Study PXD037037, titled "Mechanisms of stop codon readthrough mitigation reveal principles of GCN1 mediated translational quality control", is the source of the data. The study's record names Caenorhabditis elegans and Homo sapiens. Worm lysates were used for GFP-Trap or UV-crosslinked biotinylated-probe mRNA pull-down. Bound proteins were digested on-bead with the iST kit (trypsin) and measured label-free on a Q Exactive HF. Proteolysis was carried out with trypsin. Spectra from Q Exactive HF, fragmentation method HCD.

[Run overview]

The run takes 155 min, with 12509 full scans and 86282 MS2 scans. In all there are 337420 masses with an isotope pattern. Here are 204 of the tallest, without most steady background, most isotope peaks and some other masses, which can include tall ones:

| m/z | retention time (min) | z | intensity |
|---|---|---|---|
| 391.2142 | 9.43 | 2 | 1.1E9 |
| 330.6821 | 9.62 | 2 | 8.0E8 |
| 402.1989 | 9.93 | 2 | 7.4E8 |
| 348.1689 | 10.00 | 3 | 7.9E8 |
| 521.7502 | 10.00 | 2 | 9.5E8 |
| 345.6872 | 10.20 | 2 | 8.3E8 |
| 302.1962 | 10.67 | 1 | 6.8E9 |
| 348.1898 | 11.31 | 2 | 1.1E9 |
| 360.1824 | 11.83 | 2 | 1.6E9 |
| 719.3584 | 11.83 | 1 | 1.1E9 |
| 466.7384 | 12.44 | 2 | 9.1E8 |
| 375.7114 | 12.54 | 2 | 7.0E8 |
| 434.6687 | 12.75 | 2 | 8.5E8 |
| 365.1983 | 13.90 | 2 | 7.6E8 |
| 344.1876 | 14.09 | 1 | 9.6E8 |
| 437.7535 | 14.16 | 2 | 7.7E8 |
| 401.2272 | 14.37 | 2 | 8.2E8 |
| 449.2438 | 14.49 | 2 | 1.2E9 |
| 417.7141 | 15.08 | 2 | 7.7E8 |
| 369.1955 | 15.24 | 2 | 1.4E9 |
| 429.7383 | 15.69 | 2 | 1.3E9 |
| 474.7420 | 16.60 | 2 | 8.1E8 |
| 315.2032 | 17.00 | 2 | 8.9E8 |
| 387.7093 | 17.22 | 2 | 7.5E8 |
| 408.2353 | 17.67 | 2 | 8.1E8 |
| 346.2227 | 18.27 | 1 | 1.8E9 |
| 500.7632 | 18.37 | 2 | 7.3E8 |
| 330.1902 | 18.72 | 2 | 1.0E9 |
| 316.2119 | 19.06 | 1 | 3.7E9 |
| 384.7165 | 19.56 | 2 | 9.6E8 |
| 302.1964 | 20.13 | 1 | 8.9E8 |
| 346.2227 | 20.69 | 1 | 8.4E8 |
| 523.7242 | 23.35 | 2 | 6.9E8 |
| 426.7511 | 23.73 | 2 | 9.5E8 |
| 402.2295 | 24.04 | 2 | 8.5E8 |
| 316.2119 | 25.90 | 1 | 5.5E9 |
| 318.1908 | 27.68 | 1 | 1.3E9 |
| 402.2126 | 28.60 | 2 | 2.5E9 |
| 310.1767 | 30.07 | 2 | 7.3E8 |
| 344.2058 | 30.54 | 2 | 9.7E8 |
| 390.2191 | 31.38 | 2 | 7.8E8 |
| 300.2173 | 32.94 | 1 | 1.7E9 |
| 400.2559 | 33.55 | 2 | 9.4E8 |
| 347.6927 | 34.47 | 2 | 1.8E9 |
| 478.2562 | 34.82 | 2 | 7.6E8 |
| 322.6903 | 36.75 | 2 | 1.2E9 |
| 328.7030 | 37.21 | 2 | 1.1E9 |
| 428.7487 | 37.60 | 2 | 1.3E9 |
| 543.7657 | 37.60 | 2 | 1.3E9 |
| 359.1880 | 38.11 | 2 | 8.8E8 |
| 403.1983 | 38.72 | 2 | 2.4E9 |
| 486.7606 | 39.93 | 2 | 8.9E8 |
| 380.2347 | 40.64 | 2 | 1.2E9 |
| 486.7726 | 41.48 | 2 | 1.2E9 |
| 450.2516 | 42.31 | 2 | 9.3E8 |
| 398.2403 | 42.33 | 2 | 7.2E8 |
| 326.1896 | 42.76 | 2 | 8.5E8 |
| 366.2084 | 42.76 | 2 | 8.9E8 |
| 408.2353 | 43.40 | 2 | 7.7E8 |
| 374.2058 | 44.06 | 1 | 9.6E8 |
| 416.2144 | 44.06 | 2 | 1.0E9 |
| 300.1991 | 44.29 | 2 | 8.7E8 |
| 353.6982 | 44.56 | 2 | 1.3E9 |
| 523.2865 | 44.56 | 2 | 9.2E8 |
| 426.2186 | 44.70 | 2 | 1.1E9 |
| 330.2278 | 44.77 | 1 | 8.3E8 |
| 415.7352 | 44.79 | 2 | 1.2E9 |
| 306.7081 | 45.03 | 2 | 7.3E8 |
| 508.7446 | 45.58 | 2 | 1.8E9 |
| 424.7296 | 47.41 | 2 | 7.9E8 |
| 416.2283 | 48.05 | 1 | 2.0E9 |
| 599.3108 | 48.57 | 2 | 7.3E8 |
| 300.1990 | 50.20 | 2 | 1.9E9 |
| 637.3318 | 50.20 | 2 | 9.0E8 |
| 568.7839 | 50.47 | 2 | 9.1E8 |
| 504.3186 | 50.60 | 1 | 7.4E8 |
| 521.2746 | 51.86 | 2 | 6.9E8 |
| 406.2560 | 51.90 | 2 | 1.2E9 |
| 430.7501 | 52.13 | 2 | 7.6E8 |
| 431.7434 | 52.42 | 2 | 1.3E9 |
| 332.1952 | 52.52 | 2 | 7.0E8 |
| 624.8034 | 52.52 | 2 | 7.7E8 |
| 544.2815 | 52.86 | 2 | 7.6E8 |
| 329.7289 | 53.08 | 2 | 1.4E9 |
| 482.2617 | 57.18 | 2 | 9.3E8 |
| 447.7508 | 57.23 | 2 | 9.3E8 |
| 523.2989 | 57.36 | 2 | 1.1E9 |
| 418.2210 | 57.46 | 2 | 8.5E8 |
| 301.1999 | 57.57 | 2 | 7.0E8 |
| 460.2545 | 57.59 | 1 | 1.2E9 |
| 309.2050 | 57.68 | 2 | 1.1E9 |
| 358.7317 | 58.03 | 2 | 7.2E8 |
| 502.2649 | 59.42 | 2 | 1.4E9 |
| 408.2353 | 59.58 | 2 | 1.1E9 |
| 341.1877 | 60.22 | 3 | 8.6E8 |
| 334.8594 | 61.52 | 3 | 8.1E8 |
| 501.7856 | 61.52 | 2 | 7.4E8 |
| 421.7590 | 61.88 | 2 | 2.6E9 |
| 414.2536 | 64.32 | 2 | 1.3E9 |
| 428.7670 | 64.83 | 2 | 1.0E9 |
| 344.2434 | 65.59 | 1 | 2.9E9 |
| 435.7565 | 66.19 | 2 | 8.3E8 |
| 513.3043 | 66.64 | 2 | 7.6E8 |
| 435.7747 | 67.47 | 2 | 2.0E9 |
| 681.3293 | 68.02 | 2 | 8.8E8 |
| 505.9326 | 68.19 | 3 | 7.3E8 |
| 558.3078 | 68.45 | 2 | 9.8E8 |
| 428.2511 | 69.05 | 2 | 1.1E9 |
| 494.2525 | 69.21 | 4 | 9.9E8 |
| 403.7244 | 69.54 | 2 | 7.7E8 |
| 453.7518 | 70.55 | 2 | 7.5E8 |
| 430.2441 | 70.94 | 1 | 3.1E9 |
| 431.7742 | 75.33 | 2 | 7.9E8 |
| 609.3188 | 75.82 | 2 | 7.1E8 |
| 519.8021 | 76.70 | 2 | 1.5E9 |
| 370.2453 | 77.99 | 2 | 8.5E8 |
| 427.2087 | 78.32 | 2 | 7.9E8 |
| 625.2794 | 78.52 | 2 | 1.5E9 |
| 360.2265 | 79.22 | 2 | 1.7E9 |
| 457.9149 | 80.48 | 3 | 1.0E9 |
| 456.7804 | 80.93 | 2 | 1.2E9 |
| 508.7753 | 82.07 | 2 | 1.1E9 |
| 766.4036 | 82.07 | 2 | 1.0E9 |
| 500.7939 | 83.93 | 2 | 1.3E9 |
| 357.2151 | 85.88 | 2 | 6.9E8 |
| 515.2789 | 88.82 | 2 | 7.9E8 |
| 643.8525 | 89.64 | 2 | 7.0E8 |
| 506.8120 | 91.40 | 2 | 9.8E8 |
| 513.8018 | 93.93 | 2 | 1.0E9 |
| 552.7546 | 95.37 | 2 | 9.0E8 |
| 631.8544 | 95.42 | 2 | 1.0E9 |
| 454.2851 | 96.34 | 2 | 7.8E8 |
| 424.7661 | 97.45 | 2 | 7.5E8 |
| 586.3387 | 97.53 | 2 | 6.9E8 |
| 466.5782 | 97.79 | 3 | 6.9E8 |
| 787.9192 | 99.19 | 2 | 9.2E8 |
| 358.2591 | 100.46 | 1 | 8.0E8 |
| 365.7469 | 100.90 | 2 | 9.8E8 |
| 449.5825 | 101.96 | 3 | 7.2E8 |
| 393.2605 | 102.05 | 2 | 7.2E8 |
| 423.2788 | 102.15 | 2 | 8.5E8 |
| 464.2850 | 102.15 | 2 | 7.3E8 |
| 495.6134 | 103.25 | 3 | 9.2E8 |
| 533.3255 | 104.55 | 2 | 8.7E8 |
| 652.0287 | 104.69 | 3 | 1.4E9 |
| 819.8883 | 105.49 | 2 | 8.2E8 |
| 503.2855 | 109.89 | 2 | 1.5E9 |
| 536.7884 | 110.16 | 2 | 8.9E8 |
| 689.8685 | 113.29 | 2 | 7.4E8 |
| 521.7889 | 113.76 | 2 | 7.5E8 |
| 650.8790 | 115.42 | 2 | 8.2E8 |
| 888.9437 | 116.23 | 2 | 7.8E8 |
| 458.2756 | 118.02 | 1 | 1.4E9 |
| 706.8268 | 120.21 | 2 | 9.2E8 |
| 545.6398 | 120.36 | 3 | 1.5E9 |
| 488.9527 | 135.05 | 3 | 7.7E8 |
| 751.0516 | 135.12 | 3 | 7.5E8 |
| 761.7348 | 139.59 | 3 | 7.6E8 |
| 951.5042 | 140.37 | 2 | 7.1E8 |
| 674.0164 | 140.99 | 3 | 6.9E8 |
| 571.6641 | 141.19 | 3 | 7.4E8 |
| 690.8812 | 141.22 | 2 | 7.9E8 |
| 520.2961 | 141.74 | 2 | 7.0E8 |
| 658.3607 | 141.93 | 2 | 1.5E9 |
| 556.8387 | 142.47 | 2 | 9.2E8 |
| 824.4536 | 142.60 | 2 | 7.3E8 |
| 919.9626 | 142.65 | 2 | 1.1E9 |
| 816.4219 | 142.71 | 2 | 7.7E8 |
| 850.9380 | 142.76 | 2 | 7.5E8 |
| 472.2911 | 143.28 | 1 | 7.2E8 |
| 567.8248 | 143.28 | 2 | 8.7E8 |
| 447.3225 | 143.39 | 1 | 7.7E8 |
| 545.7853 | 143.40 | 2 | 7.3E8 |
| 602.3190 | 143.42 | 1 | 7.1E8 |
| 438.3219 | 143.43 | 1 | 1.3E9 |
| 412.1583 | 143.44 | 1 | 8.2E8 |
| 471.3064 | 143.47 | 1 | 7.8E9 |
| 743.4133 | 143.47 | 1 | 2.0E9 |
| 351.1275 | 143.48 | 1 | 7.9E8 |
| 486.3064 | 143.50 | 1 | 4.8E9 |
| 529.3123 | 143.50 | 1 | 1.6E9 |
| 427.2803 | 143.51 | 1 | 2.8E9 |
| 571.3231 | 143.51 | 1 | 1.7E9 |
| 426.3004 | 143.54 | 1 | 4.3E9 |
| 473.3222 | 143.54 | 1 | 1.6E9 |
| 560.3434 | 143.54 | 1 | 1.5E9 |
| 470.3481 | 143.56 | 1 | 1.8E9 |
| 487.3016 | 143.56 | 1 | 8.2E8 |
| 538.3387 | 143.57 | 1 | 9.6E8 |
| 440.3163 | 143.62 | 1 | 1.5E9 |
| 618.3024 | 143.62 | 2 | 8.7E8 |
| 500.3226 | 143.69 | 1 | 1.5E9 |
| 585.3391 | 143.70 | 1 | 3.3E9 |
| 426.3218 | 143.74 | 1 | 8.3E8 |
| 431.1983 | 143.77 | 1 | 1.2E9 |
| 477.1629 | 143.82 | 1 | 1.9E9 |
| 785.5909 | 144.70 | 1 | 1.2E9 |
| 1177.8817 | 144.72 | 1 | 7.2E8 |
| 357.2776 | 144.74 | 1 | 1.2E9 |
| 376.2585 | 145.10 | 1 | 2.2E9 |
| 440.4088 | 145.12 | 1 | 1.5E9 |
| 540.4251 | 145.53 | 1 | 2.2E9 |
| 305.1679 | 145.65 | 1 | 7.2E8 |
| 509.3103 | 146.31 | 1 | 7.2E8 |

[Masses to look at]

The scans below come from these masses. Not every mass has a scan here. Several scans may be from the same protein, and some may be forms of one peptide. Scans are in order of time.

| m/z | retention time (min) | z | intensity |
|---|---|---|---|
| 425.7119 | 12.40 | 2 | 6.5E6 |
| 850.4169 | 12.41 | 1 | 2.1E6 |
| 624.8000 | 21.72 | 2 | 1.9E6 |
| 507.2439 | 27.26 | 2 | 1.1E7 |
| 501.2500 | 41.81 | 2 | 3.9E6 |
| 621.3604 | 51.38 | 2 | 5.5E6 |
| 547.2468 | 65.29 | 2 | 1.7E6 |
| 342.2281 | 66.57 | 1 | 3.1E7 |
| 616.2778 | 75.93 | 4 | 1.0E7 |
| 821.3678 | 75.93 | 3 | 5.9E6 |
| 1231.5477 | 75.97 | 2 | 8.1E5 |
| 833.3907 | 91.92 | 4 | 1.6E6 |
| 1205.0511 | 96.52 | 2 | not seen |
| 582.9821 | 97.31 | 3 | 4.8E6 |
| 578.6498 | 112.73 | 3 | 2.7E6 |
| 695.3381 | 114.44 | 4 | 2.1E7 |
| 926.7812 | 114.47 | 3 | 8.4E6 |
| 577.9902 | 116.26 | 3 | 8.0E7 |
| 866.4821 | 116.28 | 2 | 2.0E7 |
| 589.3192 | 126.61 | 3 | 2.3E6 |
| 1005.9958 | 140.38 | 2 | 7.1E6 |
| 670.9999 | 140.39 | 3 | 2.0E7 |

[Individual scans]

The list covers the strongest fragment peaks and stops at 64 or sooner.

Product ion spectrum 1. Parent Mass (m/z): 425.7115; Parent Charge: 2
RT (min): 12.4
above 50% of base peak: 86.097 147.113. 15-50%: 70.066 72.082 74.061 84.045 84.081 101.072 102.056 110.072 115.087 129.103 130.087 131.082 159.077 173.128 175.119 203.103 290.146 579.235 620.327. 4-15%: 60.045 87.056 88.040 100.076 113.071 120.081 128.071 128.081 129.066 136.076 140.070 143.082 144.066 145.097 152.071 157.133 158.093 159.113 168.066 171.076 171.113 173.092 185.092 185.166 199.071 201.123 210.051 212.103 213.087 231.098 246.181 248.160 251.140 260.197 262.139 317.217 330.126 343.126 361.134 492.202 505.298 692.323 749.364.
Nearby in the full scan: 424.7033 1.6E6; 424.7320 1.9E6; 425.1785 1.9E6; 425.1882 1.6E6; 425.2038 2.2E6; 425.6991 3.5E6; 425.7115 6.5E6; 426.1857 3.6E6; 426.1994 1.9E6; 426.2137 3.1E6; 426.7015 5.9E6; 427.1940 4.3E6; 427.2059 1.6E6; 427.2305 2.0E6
Peptide matches:
  TEDSTGLK - 99%
Source protein: Protein transport protein Sec61 subunit beta (sec-61.b, Q95XS2)
What each peak is: 147.11 y1, 260.20 y2, 317.22 y3, 505.30 y5, 620.33 y6, 749.36 y7, 231.10 b2, 129.10 y1-H2O, 130.09 y1-NH3, 201.12 y4-NH3²⁺, 213.09 b2-H2O, 74.06 a1, 203.10 a2, 361.13 int DSTG, 60.05 imm(S), 84.05 imm(E-H2O), 84.08 imm(K-NH3), 86.10 imm(L/I), 88.04 imm(D), 102.06 imm(E)

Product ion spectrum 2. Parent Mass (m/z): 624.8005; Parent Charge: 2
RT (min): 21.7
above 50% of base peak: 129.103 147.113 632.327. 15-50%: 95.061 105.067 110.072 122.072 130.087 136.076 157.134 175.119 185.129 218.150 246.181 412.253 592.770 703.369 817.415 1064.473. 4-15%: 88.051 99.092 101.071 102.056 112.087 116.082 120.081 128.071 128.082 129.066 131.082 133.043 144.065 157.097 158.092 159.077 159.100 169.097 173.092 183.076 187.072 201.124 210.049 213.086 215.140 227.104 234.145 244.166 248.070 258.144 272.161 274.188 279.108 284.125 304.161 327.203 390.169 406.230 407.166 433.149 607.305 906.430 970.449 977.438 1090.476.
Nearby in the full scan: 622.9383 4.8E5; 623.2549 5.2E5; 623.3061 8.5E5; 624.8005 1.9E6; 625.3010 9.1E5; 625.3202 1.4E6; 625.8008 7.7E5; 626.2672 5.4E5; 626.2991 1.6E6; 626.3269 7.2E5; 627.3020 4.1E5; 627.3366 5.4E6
Peptide matches:
  IASC(+57.02)NAPESTAK - 99%
Source protein: Tyrosine-protein phosphatase vhp-1 (vhp-1, Q10038)
What each peak is: 147.11 y1, 218.15 y2, 406.23 y4, 632.33 y6, 703.37 y7, 817.42 y8, 977.44 y9, 1064.47 y10, 185.13 b2, 272.16 b3, 129.10 y1-H2O, 130.09 y1-NH3, 201.12 y2-NH3, 157.13 a2, 244.17 a3, 433.15 int ASC(+57.02)N, 102.06 imm(E), 133.04 imm(C(cam))

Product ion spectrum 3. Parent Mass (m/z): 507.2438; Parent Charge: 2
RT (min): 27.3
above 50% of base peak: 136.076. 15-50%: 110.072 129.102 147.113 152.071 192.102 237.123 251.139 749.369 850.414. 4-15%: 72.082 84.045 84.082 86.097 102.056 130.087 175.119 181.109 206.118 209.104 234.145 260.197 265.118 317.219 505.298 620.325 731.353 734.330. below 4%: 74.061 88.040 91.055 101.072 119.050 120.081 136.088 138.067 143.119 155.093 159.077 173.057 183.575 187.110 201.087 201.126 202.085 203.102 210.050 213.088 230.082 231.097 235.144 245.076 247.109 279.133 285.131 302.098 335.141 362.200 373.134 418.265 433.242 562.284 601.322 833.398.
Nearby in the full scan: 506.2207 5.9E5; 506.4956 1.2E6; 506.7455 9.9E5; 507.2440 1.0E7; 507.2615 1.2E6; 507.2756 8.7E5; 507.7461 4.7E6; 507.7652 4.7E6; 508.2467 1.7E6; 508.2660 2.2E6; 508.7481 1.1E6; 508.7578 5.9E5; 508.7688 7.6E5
Compared with scan 1, this peptide measures about 163.06 Da heavier. Recurring here: scan 1's y1, y2, y3, y5, y6 and y7.
Peptide matches:
  YTEDSTGLK - 99%
Source protein: Protein transport protein Sec61 subunit beta (sec-61.b, Q95XS2)
What each peak is: 147.11 y1, 260.20 y2, 317.22 y3, 418.27 y4, 505.30 y5, 620.33 y6, 749.37 y7, 850.41 y8, 265.12 b2, 129.10 y1-H2O, 130.09 y1-NH3, 201.13 y4-NH3²⁺, 731.35 y7-H2O, 247.11 b2-H2O, 237.12 a2, 159.08 int TG, 203.10 int TE-CO, 213.09 int TE-H2O, 231.10 int TE, 245.08 int ED, 74.06 imm(T), 84.05 imm(E-H2O), 84.08 imm(K-NH3), 86.10 imm(L/I), 88.04 imm(D), 102.06 imm(E), 136.08 imm(Y)

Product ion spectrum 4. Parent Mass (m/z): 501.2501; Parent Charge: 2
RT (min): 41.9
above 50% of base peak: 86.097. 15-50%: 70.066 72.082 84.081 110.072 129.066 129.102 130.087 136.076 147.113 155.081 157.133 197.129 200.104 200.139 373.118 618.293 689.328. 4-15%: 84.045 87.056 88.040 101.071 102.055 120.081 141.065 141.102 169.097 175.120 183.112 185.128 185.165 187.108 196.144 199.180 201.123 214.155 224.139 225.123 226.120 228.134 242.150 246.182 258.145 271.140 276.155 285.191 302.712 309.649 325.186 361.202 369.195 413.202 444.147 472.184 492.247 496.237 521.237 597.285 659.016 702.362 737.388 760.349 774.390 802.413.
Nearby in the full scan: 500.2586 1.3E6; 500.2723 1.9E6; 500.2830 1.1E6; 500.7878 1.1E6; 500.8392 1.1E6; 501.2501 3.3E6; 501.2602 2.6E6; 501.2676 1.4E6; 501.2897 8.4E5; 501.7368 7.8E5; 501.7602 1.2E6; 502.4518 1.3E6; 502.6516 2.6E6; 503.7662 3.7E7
Peptide matches:
  AGGNNGGLWR - 90%
Source protein: Protein transport protein Sec61 subunit beta (sec-61.b, Q95XS2)
What each peak is: 175.12 y1, 361.20 y2, 702.36 y6, 129.07 b2, 101.07 a2, 492.25 precursor-H2O²⁺, 86.10 imm(L/I), 87.06 imm(N)
Likely interfering peptide: AGAIAPC(+57.02)DVK (2+, m/z 501.26): 147.11 y1, 200.10 b3, 246.18 y2, 521.24 y4, 618.29 y5, 689.33 y6, 802.41 y7

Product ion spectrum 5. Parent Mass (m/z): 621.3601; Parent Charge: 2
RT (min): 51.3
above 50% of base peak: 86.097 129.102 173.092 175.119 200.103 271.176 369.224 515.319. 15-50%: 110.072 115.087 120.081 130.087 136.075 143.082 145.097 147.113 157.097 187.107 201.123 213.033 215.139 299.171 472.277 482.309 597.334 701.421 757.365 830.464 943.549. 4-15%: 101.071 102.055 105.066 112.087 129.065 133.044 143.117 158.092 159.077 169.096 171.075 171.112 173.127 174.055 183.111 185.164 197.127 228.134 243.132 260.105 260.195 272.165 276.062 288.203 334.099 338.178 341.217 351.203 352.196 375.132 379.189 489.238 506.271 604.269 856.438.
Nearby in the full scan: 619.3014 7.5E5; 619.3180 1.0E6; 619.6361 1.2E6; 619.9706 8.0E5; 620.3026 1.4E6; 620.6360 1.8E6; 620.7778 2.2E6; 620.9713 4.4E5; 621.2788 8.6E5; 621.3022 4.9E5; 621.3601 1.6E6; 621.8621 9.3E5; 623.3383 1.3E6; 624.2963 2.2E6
Peptide matches:
  AAGVLEK(+58.01)PATVK - 75%
Source protein: Small ribosomal subunit protein uS19 (rps-15, Q9XVP0), if the peptide is right
What each peak is: 147.11 y1, 515.32 y5, 701.42 y6, 830.46 y7, 943.55 y8, 472.28 y8²⁺, 143.08 b2, 200.10 b3, 299.17 b4, 129.10 y1-H2O, 130.09 y1-NH3, 115.09 a2, 271.18 a4, 228.13 int AGV, 341.22 int AGVL, 86.10 imm(L/I), 102.06 imm(E)

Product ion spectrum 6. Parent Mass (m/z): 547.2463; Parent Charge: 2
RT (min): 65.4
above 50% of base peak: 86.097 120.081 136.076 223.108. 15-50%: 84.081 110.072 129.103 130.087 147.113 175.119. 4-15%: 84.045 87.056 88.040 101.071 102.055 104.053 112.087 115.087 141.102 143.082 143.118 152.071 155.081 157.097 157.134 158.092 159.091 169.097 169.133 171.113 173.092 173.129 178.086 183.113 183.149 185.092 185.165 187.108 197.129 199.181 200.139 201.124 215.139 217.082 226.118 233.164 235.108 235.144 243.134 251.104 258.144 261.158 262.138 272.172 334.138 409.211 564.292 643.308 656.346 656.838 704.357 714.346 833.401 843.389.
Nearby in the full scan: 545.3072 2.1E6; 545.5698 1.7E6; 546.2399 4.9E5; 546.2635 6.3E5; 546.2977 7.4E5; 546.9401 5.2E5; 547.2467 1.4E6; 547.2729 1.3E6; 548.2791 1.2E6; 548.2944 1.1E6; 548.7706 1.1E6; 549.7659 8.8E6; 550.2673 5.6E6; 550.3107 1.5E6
Peptide matches:
  SYEAYAFDK - 99%
Source protein: p-GlycoProtein related (pgp-5, Q17645)
What each peak is: 147.11 y1, 262.14 y2, 409.21 y3, 643.31 y5, 714.35 y6, 843.39 y7, 251.10 b2, 129.10 y1-H2O, 130.09 y1-NH3, 223.11 a2, 334.14 int AFD, 84.05 imm(E-H2O), 84.08 imm(K-NH3), 88.04 imm(D), 102.06 imm(E), 120.08 imm(F), 136.08 imm(Y)

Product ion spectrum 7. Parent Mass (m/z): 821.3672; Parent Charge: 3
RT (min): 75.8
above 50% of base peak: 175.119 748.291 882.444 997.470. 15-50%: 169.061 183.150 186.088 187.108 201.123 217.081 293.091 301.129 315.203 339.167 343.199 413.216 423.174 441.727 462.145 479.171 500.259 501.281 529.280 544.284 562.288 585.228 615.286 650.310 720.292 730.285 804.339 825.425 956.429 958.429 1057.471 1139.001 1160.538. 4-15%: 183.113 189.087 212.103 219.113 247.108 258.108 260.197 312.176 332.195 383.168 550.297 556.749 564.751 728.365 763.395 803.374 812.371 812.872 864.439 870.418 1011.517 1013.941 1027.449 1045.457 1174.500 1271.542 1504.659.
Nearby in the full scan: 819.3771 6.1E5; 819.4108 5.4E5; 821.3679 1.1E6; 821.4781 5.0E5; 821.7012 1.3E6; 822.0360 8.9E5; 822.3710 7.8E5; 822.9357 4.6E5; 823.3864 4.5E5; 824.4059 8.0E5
Peptide matches:
  SSAHSDYPISEQYDGPLDSTHR - 99%
Source protein: 63 kDa sperm flagellar membrane protein (CELE_ZC247.1, G5EBP5)
What each peak is: 175.12 y1, 312.18 y2, 500.26 y4, 615.29 y5, 728.37 y6, 825.43 y7, 413.22 y7²⁺, 882.44 y8, 441.73 y8²⁺, 997.47 y9, 1160.54 y10, 1504.66 y13, 383.17 b4, 585.23 b6, 748.29 b7, 423.17 b8²⁺, 958.43 b9, 1045.46 b10, 1174.50 b11, 864.44 y8-H2O, 730.29 b7-H2O, 1027.45 b10-H2O, 720.29 a7, 183.11 int IS-H2O, 189.09 int ST, 201.12 int IS, 217.08 int SE, 258.11 int EQ

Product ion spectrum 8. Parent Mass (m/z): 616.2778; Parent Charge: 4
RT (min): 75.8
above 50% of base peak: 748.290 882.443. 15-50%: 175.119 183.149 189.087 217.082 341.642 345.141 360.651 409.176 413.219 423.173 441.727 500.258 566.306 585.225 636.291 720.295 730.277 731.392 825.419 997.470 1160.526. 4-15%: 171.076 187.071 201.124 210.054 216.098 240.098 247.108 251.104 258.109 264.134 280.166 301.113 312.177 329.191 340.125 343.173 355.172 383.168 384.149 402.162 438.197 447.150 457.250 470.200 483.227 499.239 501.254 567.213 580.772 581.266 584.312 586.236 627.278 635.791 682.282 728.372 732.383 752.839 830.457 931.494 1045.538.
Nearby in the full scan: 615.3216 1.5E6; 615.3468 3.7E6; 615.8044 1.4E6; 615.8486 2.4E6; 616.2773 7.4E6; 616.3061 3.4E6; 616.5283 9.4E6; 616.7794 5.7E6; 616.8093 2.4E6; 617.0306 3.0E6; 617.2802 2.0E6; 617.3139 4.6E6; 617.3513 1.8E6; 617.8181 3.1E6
The same neutral mass as scan 7, at another charge and at about the same time. Shared peaks include scan 7's y2, y4, y6, y7, y8, y8²⁺, y9 and y10.
Peptide matches:
  SSAHSDYPISEQYDGPLDSTHR - 99%
Source protein: 63 kDa sperm flagellar membrane protein (CELE_ZC247.1, G5EBP5)
What each peak is: 175.12 y1, 312.18 y2, 413.22 y3, 500.26 y4, 728.37 y6, 825.42 y7, 882.44 y8, 441.73 y8²⁺, 997.47 y9, 499.24 y9²⁺, 1160.53 y10, 580.77 y10²⁺, 752.84 y13²⁺, 383.17 b4, 470.20 b5, 585.23 b6, 748.29 b7, 423.17 b8²⁺, 483.23 y4-NH3, 635.79 y11-H2O²⁺, 636.29 y11-NH3²⁺, 567.21 b6-H2O, 730.28 b7-H2O, 355.17 a4, 720.30 a7, 171.08 int ST-H2O, 189.09 int ST, 201.12 int IS, 217.08 int SE, 240.10 int EQ-H2O, 258.11 int EQ, 340.13 int HSD, 345.14 int SEQ

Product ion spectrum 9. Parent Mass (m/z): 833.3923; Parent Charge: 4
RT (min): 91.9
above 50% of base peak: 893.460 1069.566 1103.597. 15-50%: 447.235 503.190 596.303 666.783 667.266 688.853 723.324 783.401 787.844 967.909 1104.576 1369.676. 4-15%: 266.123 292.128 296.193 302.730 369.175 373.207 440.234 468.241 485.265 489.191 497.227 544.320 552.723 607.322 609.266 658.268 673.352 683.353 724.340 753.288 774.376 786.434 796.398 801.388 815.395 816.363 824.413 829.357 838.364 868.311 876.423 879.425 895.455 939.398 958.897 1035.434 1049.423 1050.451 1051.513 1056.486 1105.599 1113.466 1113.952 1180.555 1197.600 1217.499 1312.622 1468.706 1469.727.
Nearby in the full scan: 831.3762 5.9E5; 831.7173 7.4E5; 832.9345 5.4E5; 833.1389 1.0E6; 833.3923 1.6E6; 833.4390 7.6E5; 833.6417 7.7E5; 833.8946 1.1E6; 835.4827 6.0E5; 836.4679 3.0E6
Peptide matches:
  HQGNNSDDHVIDIETSDGYQPIPENIHQR picked at isotope +2 - 99%
Source protein: 63 kDa sperm flagellar membrane protein (CELE_ZC247.1, G5EBP5)
What each peak is: 440.23 y3, 796.40 y6, 893.46 y7, 447.24 y7²⁺, 1103.60 y9, 1056.49 y18²⁺, 266.12 b2, 753.29 b7, 868.31 b8, 503.19 b9²⁺, 552.72 b10²⁺, 609.27 b11²⁺, 666.78 b12²⁺, 723.32 b13²⁺, 787.84 b14²⁺, 838.36 b15²⁺, 939.40 b17²⁺, 967.91 b18²⁺, 1049.42 b19²⁺, 1113.47 b20²⁺, 876.42 y7-NH3, 607.32 y10-H2O²⁺, 688.85 y11-H2O²⁺, 658.27 b12-NH3²⁺, 829.36 b15-H2O²⁺, 958.90 b18-H2O²⁺, 292.13 int YQ

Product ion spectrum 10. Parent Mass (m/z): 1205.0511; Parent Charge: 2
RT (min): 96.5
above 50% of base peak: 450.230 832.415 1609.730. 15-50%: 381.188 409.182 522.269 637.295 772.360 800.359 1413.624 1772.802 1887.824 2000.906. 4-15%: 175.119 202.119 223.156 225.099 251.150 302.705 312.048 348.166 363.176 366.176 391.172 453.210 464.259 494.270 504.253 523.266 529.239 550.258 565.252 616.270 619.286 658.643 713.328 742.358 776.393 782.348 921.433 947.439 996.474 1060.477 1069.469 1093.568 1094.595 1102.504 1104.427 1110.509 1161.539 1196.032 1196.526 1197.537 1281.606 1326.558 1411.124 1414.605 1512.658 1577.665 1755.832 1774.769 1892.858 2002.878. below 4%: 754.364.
Peptide matches:
  SPSHLDYPVSESYDGPLDSTSR - 99%
Source protein: 63 kDa sperm flagellar membrane protein (CELE_ZC247.1, G5EBP5)
What each peak is: 175.12 y1, 450.23 y4, 565.25 y5, 832.42 y8, 947.44 y9, 1110.51 y10, 1197.54 y11, 1326.56 y12, 1413.62 y13, 1512.66 y14, 1609.73 y15, 1772.80 y16, 1887.82 y17, 2000.91 y18, 1069.47 y19²⁺, 1161.54 y21²⁺, 409.18 b4, 522.27 b5, 637.30 b6, 800.36 b7, 996.47 b9, 1577.67 b14, 1060.48 y19-H2O²⁺, 391.17 b4-H2O, 504.25 b5-H2O, 619.29 b6-H2O, 782.35 b7-H2O, 381.19 a4, 494.27 a5, 772.36 a7, 1196.03 precursor-H2O²⁺, 1196.53 precursor-NH3²⁺, 223.16 int HL-CO, 225.10 int SH, 251.15 int HL, 366.18 int HLD, 453.21 int SHLD, 529.24 int HLDY, 550.26 int PSHLD, 713.33 int PSHLDY

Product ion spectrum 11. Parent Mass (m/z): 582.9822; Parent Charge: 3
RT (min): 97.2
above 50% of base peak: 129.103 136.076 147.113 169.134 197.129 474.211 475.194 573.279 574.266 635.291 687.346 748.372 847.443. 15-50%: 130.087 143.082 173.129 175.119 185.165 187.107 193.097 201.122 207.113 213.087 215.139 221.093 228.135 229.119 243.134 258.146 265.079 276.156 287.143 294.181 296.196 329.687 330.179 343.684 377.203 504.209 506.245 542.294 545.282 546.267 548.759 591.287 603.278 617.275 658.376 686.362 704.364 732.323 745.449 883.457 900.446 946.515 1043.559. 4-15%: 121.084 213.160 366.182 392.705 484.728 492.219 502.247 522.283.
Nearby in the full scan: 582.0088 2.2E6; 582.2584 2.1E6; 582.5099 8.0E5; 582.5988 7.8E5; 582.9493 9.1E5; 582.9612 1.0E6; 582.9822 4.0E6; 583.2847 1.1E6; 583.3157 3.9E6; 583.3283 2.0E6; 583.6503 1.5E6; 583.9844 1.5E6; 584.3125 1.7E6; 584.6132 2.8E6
Peptide matches:
  QPEHVIPVVIEETEK - 99%
Source protein: 63 kDa sperm flagellar membrane protein (CELE_ZC247.1, G5EBP5)
What each peak is: 147.11 y1, 276.16 y2, 377.20 y3, 506.25 y4, 635.29 y5, 748.37 y6, 847.44 y7, 946.52 y8, 1043.56 y9, 522.28 y9²⁺, 492.22 b4, 591.29 b5, 704.36 b6, 129.10 y1-H2O, 130.09 y1-NH3, 258.15 y2-H2O, 617.28 y5-H2O, 366.18 y6-NH3²⁺, 474.21 b4-H2O, 475.19 b4-NH3, 573.28 b5-H2O, 574.27 b5-NH3, 287.14 b5-H2O²⁺, 686.36 b6-H2O, 687.35 b6-NH3, 343.68 b6-H2O²⁺, 392.71 b7-NH3²⁺, 883.46 b8-NH3, 169.13 int PV-CO, 185.17 int VI-CO, 197.13 int PV, 213.16 int VI, 215.14 int IE-CO, 243.13 int IE, 296.20 int PVV

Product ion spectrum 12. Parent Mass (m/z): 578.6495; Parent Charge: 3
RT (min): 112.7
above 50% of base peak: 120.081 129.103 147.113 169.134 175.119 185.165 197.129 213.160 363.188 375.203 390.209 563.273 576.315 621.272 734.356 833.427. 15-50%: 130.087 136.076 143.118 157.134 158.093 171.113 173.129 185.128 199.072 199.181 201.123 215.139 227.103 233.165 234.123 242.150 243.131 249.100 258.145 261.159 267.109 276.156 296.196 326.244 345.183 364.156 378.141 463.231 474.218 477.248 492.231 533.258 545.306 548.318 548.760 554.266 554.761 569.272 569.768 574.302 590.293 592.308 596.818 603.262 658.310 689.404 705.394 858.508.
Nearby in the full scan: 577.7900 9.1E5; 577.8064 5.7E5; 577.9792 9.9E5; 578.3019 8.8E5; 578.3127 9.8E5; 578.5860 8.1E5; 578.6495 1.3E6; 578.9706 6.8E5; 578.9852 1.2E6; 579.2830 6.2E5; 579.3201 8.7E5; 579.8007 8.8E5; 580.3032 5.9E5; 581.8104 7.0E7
Peptide matches:
  LPEHVIP(+15.99)VVIEESEK - 65%
Source protein: 63 kDa sperm flagellar membrane protein (CELE_ZC247.1, G5EBP5), if the peptide is right
What each peak is: 147.11 y1, 276.16 y2, 363.19 y3, 492.23 y4, 621.27 y5, 734.36 y6, 833.43 y7, 477.25 b4, 576.32 b5, 689.40 b6, 129.10 y1-H2O, 130.09 y1-NH3, 258.15 y2-H2O, 474.22 y4-H2O, 603.26 y5-H2O, 548.32 a5, 463.23 int PEHV

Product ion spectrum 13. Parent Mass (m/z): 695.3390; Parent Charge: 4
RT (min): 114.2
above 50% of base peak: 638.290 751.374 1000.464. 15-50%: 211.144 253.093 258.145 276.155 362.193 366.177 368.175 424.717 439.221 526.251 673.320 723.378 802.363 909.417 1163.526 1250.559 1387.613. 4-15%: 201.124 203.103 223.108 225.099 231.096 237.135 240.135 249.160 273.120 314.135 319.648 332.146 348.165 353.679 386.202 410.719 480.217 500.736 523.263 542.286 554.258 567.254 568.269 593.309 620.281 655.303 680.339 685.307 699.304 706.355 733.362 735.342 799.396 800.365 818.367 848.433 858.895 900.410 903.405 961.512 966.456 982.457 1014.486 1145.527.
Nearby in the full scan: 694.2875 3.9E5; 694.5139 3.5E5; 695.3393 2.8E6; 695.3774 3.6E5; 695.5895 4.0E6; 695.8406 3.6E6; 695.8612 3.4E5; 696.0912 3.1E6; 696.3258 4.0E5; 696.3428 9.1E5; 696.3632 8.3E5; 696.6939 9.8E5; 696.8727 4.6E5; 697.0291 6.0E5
Peptide matches:
  ASNIHDIPLTTEVHSYPTEFSYEK - 99%
Source protein: 63 kDa sperm flagellar membrane protein (CELE_ZC247.1, G5EBP5)
What each peak is: 276.16 y2, 439.22 y3, 526.25 y4, 673.32 y5, 802.36 y6, 903.41 y7, 1000.46 y8, 500.74 y8²⁺, 1163.53 y9, 1250.56 y10, 1387.61 y11, 858.90 y14²⁺, 909.42 y15²⁺, 1014.49 y17²⁺, 273.12 b3, 386.20 b4, 523.26 b5, 638.29 b6, 319.65 b6²⁺, 751.37 b7, 848.43 b8, 424.72 b8²⁺, 961.51 b9, 258.15 y2-H2O, 655.30 y5-H2O, 982.46 y8-H2O, 1145.53 y9-H2O, 685.31 y11-H2O²⁺, 900.41 y15-H2O²⁺, 620.28 b6-H2O, 733.36 b7-H2O, 799.40 b15-H2O²⁺, 723.38 a7, 203.10 int TT, 211.14 int IP, 225.10 int HS, 231.10 int TE, 237.14 int VH, 253.09 int HD, 314.14 int TTE-H2O, 332.15 int TTE, 366.18 int IHD, 480.22 int NIHD, 542.29 int PLTTE

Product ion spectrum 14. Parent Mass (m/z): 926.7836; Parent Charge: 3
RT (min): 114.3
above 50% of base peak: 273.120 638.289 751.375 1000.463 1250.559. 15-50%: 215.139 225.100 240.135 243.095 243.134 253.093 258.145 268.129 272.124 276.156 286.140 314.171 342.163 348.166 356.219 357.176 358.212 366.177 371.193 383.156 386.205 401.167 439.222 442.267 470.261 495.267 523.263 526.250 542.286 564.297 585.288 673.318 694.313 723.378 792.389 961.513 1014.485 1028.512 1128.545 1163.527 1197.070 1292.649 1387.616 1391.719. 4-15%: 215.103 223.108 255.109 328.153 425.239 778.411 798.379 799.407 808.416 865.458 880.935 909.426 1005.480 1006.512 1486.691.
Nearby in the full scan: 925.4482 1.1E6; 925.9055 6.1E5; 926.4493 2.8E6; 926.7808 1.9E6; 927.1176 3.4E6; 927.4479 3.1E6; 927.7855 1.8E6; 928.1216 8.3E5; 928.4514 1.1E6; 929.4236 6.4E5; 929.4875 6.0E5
Same neutral mass as scan 13, at another charge and at about the same time. The peaks in common include that scan's y3, y4, y5, y8, y9, y10, y11 and y17²⁺.
Peptide matches:
  ASNIHDIPLTTEVHSYPTEFSYEK - 99%
Source protein: 63 kDa sperm flagellar membrane protein (CELE_ZC247.1, G5EBP5)
What each peak is: 276.16 y2, 439.22 y3, 526.25 y4, 673.32 y5, 1000.46 y8, 1163.53 y9, 1250.56 y10, 1387.62 y11, 694.31 y11²⁺, 1486.69 y12, 1014.49 y17²⁺, 1128.55 y19²⁺, 1197.07 y20²⁺, 273.12 b3, 386.21 b4, 523.26 b5, 638.29 b6, 751.38 b7, 961.51 b9, 1292.65 b12, 1391.72 b13, 808.42 b15²⁺, 258.15 y2-H2O, 1005.48 y17-H2O²⁺, 255.11 b3-H2O, 799.41 b15-H2O²⁺, 880.94 b16-H2O²⁺, 358.21 a4, 495.27 a5, 723.38 a7, 215.14 int LT, 225.10 int HS, 253.09 int HD, 328.15 int PTE, 366.18 int IHD, 542.29 int PLTTE

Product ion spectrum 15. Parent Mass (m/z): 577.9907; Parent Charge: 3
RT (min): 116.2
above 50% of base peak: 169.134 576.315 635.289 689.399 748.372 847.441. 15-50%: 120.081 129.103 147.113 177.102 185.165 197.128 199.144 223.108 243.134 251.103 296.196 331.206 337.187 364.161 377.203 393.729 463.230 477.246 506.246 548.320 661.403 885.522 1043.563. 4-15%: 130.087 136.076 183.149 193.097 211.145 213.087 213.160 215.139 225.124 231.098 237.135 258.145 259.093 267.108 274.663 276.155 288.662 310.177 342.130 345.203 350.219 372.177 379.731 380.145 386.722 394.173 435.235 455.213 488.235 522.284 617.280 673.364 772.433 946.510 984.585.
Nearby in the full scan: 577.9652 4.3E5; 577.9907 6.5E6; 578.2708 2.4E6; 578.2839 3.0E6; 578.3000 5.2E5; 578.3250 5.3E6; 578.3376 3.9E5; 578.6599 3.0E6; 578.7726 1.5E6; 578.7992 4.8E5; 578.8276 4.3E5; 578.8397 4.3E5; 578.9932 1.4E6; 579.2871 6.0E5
Peptide matches:
  LPEHVIPVVIEETEK - 99%
Source protein: 63 kDa sperm flagellar membrane protein (CELE_ZC247.1, G5EBP5)
What each peak is: 147.11 y1, 276.16 y2, 377.20 y3, 506.25 y4, 635.29 y5, 748.37 y6, 847.44 y7, 946.51 y8, 1043.56 y9, 522.28 y9²⁺, 211.15 b2, 477.25 b4, 576.32 b5, 288.66 b5²⁺, 689.40 b6, 345.20 b6²⁺, 393.73 b7²⁺, 885.52 b8, 984.59 b9, 129.10 y1-H2O, 130.09 y1-NH3, 258.15 y2-H2O, 488.24 y4-H2O, 617.28 y5-H2O, 183.15 a2, 548.32 a5, 661.40 a6, 169.13 int PV-CO, 185.17 int VI-CO, 197.13 int PV, 199.14 int VV, 213.09 int ET-H2O, 213.16 int VI, 215.14 int IE-CO, 225.12 int IE-H2O, 231.10 int ET, 237.14 int HV, 243.13 int IE, 259.09 int EE, 267.11 int EH, 296.20 int PVV, 350.22 int HVI, 364.16 int PEH, 372.18 int IEE, 463.23 int PEHV, 673.36 int PEHVIP

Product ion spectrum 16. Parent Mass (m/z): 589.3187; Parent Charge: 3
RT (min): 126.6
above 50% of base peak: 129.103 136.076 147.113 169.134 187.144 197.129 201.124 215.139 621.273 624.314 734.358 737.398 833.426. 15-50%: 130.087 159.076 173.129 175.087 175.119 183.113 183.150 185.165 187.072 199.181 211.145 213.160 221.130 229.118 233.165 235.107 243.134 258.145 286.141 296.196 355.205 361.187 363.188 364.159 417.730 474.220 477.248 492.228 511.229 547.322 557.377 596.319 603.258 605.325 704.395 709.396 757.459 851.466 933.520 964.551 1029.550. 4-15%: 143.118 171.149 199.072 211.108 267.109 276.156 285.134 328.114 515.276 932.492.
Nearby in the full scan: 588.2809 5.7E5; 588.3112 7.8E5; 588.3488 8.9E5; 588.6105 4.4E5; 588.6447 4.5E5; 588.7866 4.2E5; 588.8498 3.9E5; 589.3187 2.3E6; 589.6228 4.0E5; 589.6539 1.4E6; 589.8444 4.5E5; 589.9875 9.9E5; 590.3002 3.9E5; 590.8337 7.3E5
Peptide matches:
  LPEHFIPVVIEESEK - 99%
Source protein: 63 kDa sperm flagellar membrane protein (CELE_ZC247.1, G5EBP5)
What each peak is: 147.11 y1, 276.16 y2, 363.19 y3, 492.23 y4, 621.27 y5, 734.36 y6, 833.43 y7, 932.49 y8, 1029.55 y9, 515.28 y9²⁺, 211.15 b2, 477.25 b4, 624.31 b5, 737.40 b6, 417.73 b7²⁺, 933.52 b8, 129.10 y1-H2O, 130.09 y1-NH3, 258.15 y2-H2O, 474.22 y4-H2O, 603.26 y5-H2O, 183.15 a2, 596.32 a5, 296.20 int PVV, 364.16 int PEH, 511.23 int PEHF
Likely interfering peptide: TLLFVVETTR (2+, m/z 589.84): 175.12 y1, 215.14 b2, 605.33 y5, 704.40 y6, 851.47 y7, 964.55 y8

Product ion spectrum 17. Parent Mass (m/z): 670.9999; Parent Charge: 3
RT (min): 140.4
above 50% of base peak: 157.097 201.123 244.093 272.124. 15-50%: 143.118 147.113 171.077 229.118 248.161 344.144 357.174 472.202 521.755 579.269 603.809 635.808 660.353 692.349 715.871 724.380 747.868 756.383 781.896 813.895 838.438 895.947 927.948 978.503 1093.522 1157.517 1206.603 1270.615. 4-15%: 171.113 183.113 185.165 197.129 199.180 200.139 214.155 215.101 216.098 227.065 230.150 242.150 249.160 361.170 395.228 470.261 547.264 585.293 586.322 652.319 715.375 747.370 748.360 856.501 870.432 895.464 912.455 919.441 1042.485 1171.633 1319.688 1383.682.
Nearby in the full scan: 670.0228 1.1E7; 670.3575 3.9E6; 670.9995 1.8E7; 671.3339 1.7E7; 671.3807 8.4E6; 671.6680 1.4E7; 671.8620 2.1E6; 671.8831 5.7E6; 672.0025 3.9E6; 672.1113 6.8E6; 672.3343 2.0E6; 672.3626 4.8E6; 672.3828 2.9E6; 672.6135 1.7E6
Peptide matches:
  GVDLDQLLDM(+15.99)SREQFTK - 99%
Source protein: Small ribosomal subunit protein uS19 (rps-15, Q9XVP0)
What each peak is: 147.11 y1, 248.16 y2, 395.23 y3, 652.32 y5, 895.46 y7, 1042.49 y8, 521.76 y8²⁺, 1157.52 y9, 579.27 y9²⁺, 1270.62 y10, 635.81 y10²⁺, 1383.68 y11, 692.35 y11²⁺, 756.38 y12²⁺, 813.90 y13²⁺, 870.43 y14²⁺, 927.95 y15²⁺, 157.10 b2, 272.12 b3, 230.15 y2-H2O, 978.50 y8-CH4SO, 1093.52 y9-CH4SO, 547.26 y9-CH4SO²⁺, 1206.60 y10-CH4SO, 603.81 y10-CH4SO²⁺, 1319.69 y11-CH4SO, 660.35 y11-CH4SO²⁺, 724.38 y12-CH4SO²⁺, 747.37 y12-H2O²⁺, 747.87 y12-NH3²⁺, 781.90 y13-CH4SO²⁺, 838.44 y14-CH4SO²⁺, 895.95 y15-CH4SO²⁺, 919.44 y15-NH3²⁺, 201.12 int DL-CO, 214.16 int QL-CO, 215.10 int VD, 216.10 int DQ-CO, 229.12 int DL, 242.15 int QL, 244.09 int DQ, 344.14 int DLD, 357.17 int LDQ, 470.26 int LDQL, 472.20 int DLDQ

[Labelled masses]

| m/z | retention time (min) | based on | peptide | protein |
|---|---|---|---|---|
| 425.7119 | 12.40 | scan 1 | TEDSTGLK | sec-61.b |
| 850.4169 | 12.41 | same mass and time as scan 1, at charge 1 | TEDSTGLK | sec-61.b |
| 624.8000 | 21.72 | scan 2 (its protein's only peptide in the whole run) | IASC(+57.02)NAPESTAK | vhp-1 (rests on one peptide) |
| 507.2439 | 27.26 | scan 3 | YTEDSTGLK | sec-61.b |
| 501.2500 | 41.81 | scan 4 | AGGNNGGLWR | sec-61.b |
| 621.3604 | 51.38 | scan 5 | AAGVLEK(+58.01)PATVK (uncertain) | rps-15, if the peptide is right |
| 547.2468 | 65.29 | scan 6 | SYEAYAFDK | pgp-5 |
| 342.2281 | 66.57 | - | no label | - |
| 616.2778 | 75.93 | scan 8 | SSAHSDYPISEQYDGPLDSTHR | 63 kDa sperm flagellar membrane protein (G5EBP5) |
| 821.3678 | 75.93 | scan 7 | SSAHSDYPISEQYDGPLDSTHR | 63 kDa sperm flagellar membrane protein (G5EBP5) |
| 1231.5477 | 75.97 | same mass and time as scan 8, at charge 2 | SSAHSDYPISEQYDGPLDSTHR | 63 kDa sperm flagellar membrane protein (G5EBP5) |
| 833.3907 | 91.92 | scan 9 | HQGNNSDDHVIDIETSDGYQPIPENIHQR picked at isotope +2 | 63 kDa sperm flagellar membrane protein (G5EBP5) |
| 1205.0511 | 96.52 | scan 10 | SPSHLDYPVSESYDGPLDSTSR | 63 kDa sperm flagellar membrane protein (G5EBP5) |
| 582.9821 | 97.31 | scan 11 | QPEHVIPVVIEETEK | 63 kDa sperm flagellar membrane protein (G5EBP5) |
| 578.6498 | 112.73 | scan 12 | LPEHVIP(+15.99)VVIEESEK (uncertain) | 63 kDa sperm flagellar membrane protein (G5EBP5), if the peptide is right |
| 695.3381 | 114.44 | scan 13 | ASNIHDIPLTTEVHSYPTEFSYEK | 63 kDa sperm flagellar membrane protein (G5EBP5) |
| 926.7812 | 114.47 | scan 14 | ASNIHDIPLTTEVHSYPTEFSYEK | 63 kDa sperm flagellar membrane protein (G5EBP5) |
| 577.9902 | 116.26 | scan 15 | LPEHVIPVVIEETEK | 63 kDa sperm flagellar membrane protein (G5EBP5) |
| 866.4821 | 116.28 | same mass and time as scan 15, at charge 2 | LPEHVIPVVIEETEK | 63 kDa sperm flagellar membrane protein (G5EBP5) |
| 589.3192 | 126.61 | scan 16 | LPEHFIPVVIEESEK | 63 kDa sperm flagellar membrane protein (G5EBP5) |
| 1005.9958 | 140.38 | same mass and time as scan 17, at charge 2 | GVDLDQLLDM(+15.99)SREQFTK | rps-15 |
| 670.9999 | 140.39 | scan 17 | GVDLDQLLDM(+15.99)SREQFTK | rps-15 |

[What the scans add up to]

- Scans 1, 3 and 4: 3 peptides of Protein transport protein Sec61 subunit beta (sec-61.b, Q95XS2). These scans cover residues 31-40 and 42-50 of its 81 residues.
- Scans 7, 8, 9, 10, 11, 13, 14, 15 and 16: 7 peptides of 63 kDa sperm flagellar membrane protein (CELE_ZC247.1, G5EBP5). These scans cover residues 335-358, 390-411, 436-450, 732-746, 2149-2170, 2580-2594 and 3990-4018 of its 4389 residues. Scan 12 may belong here too.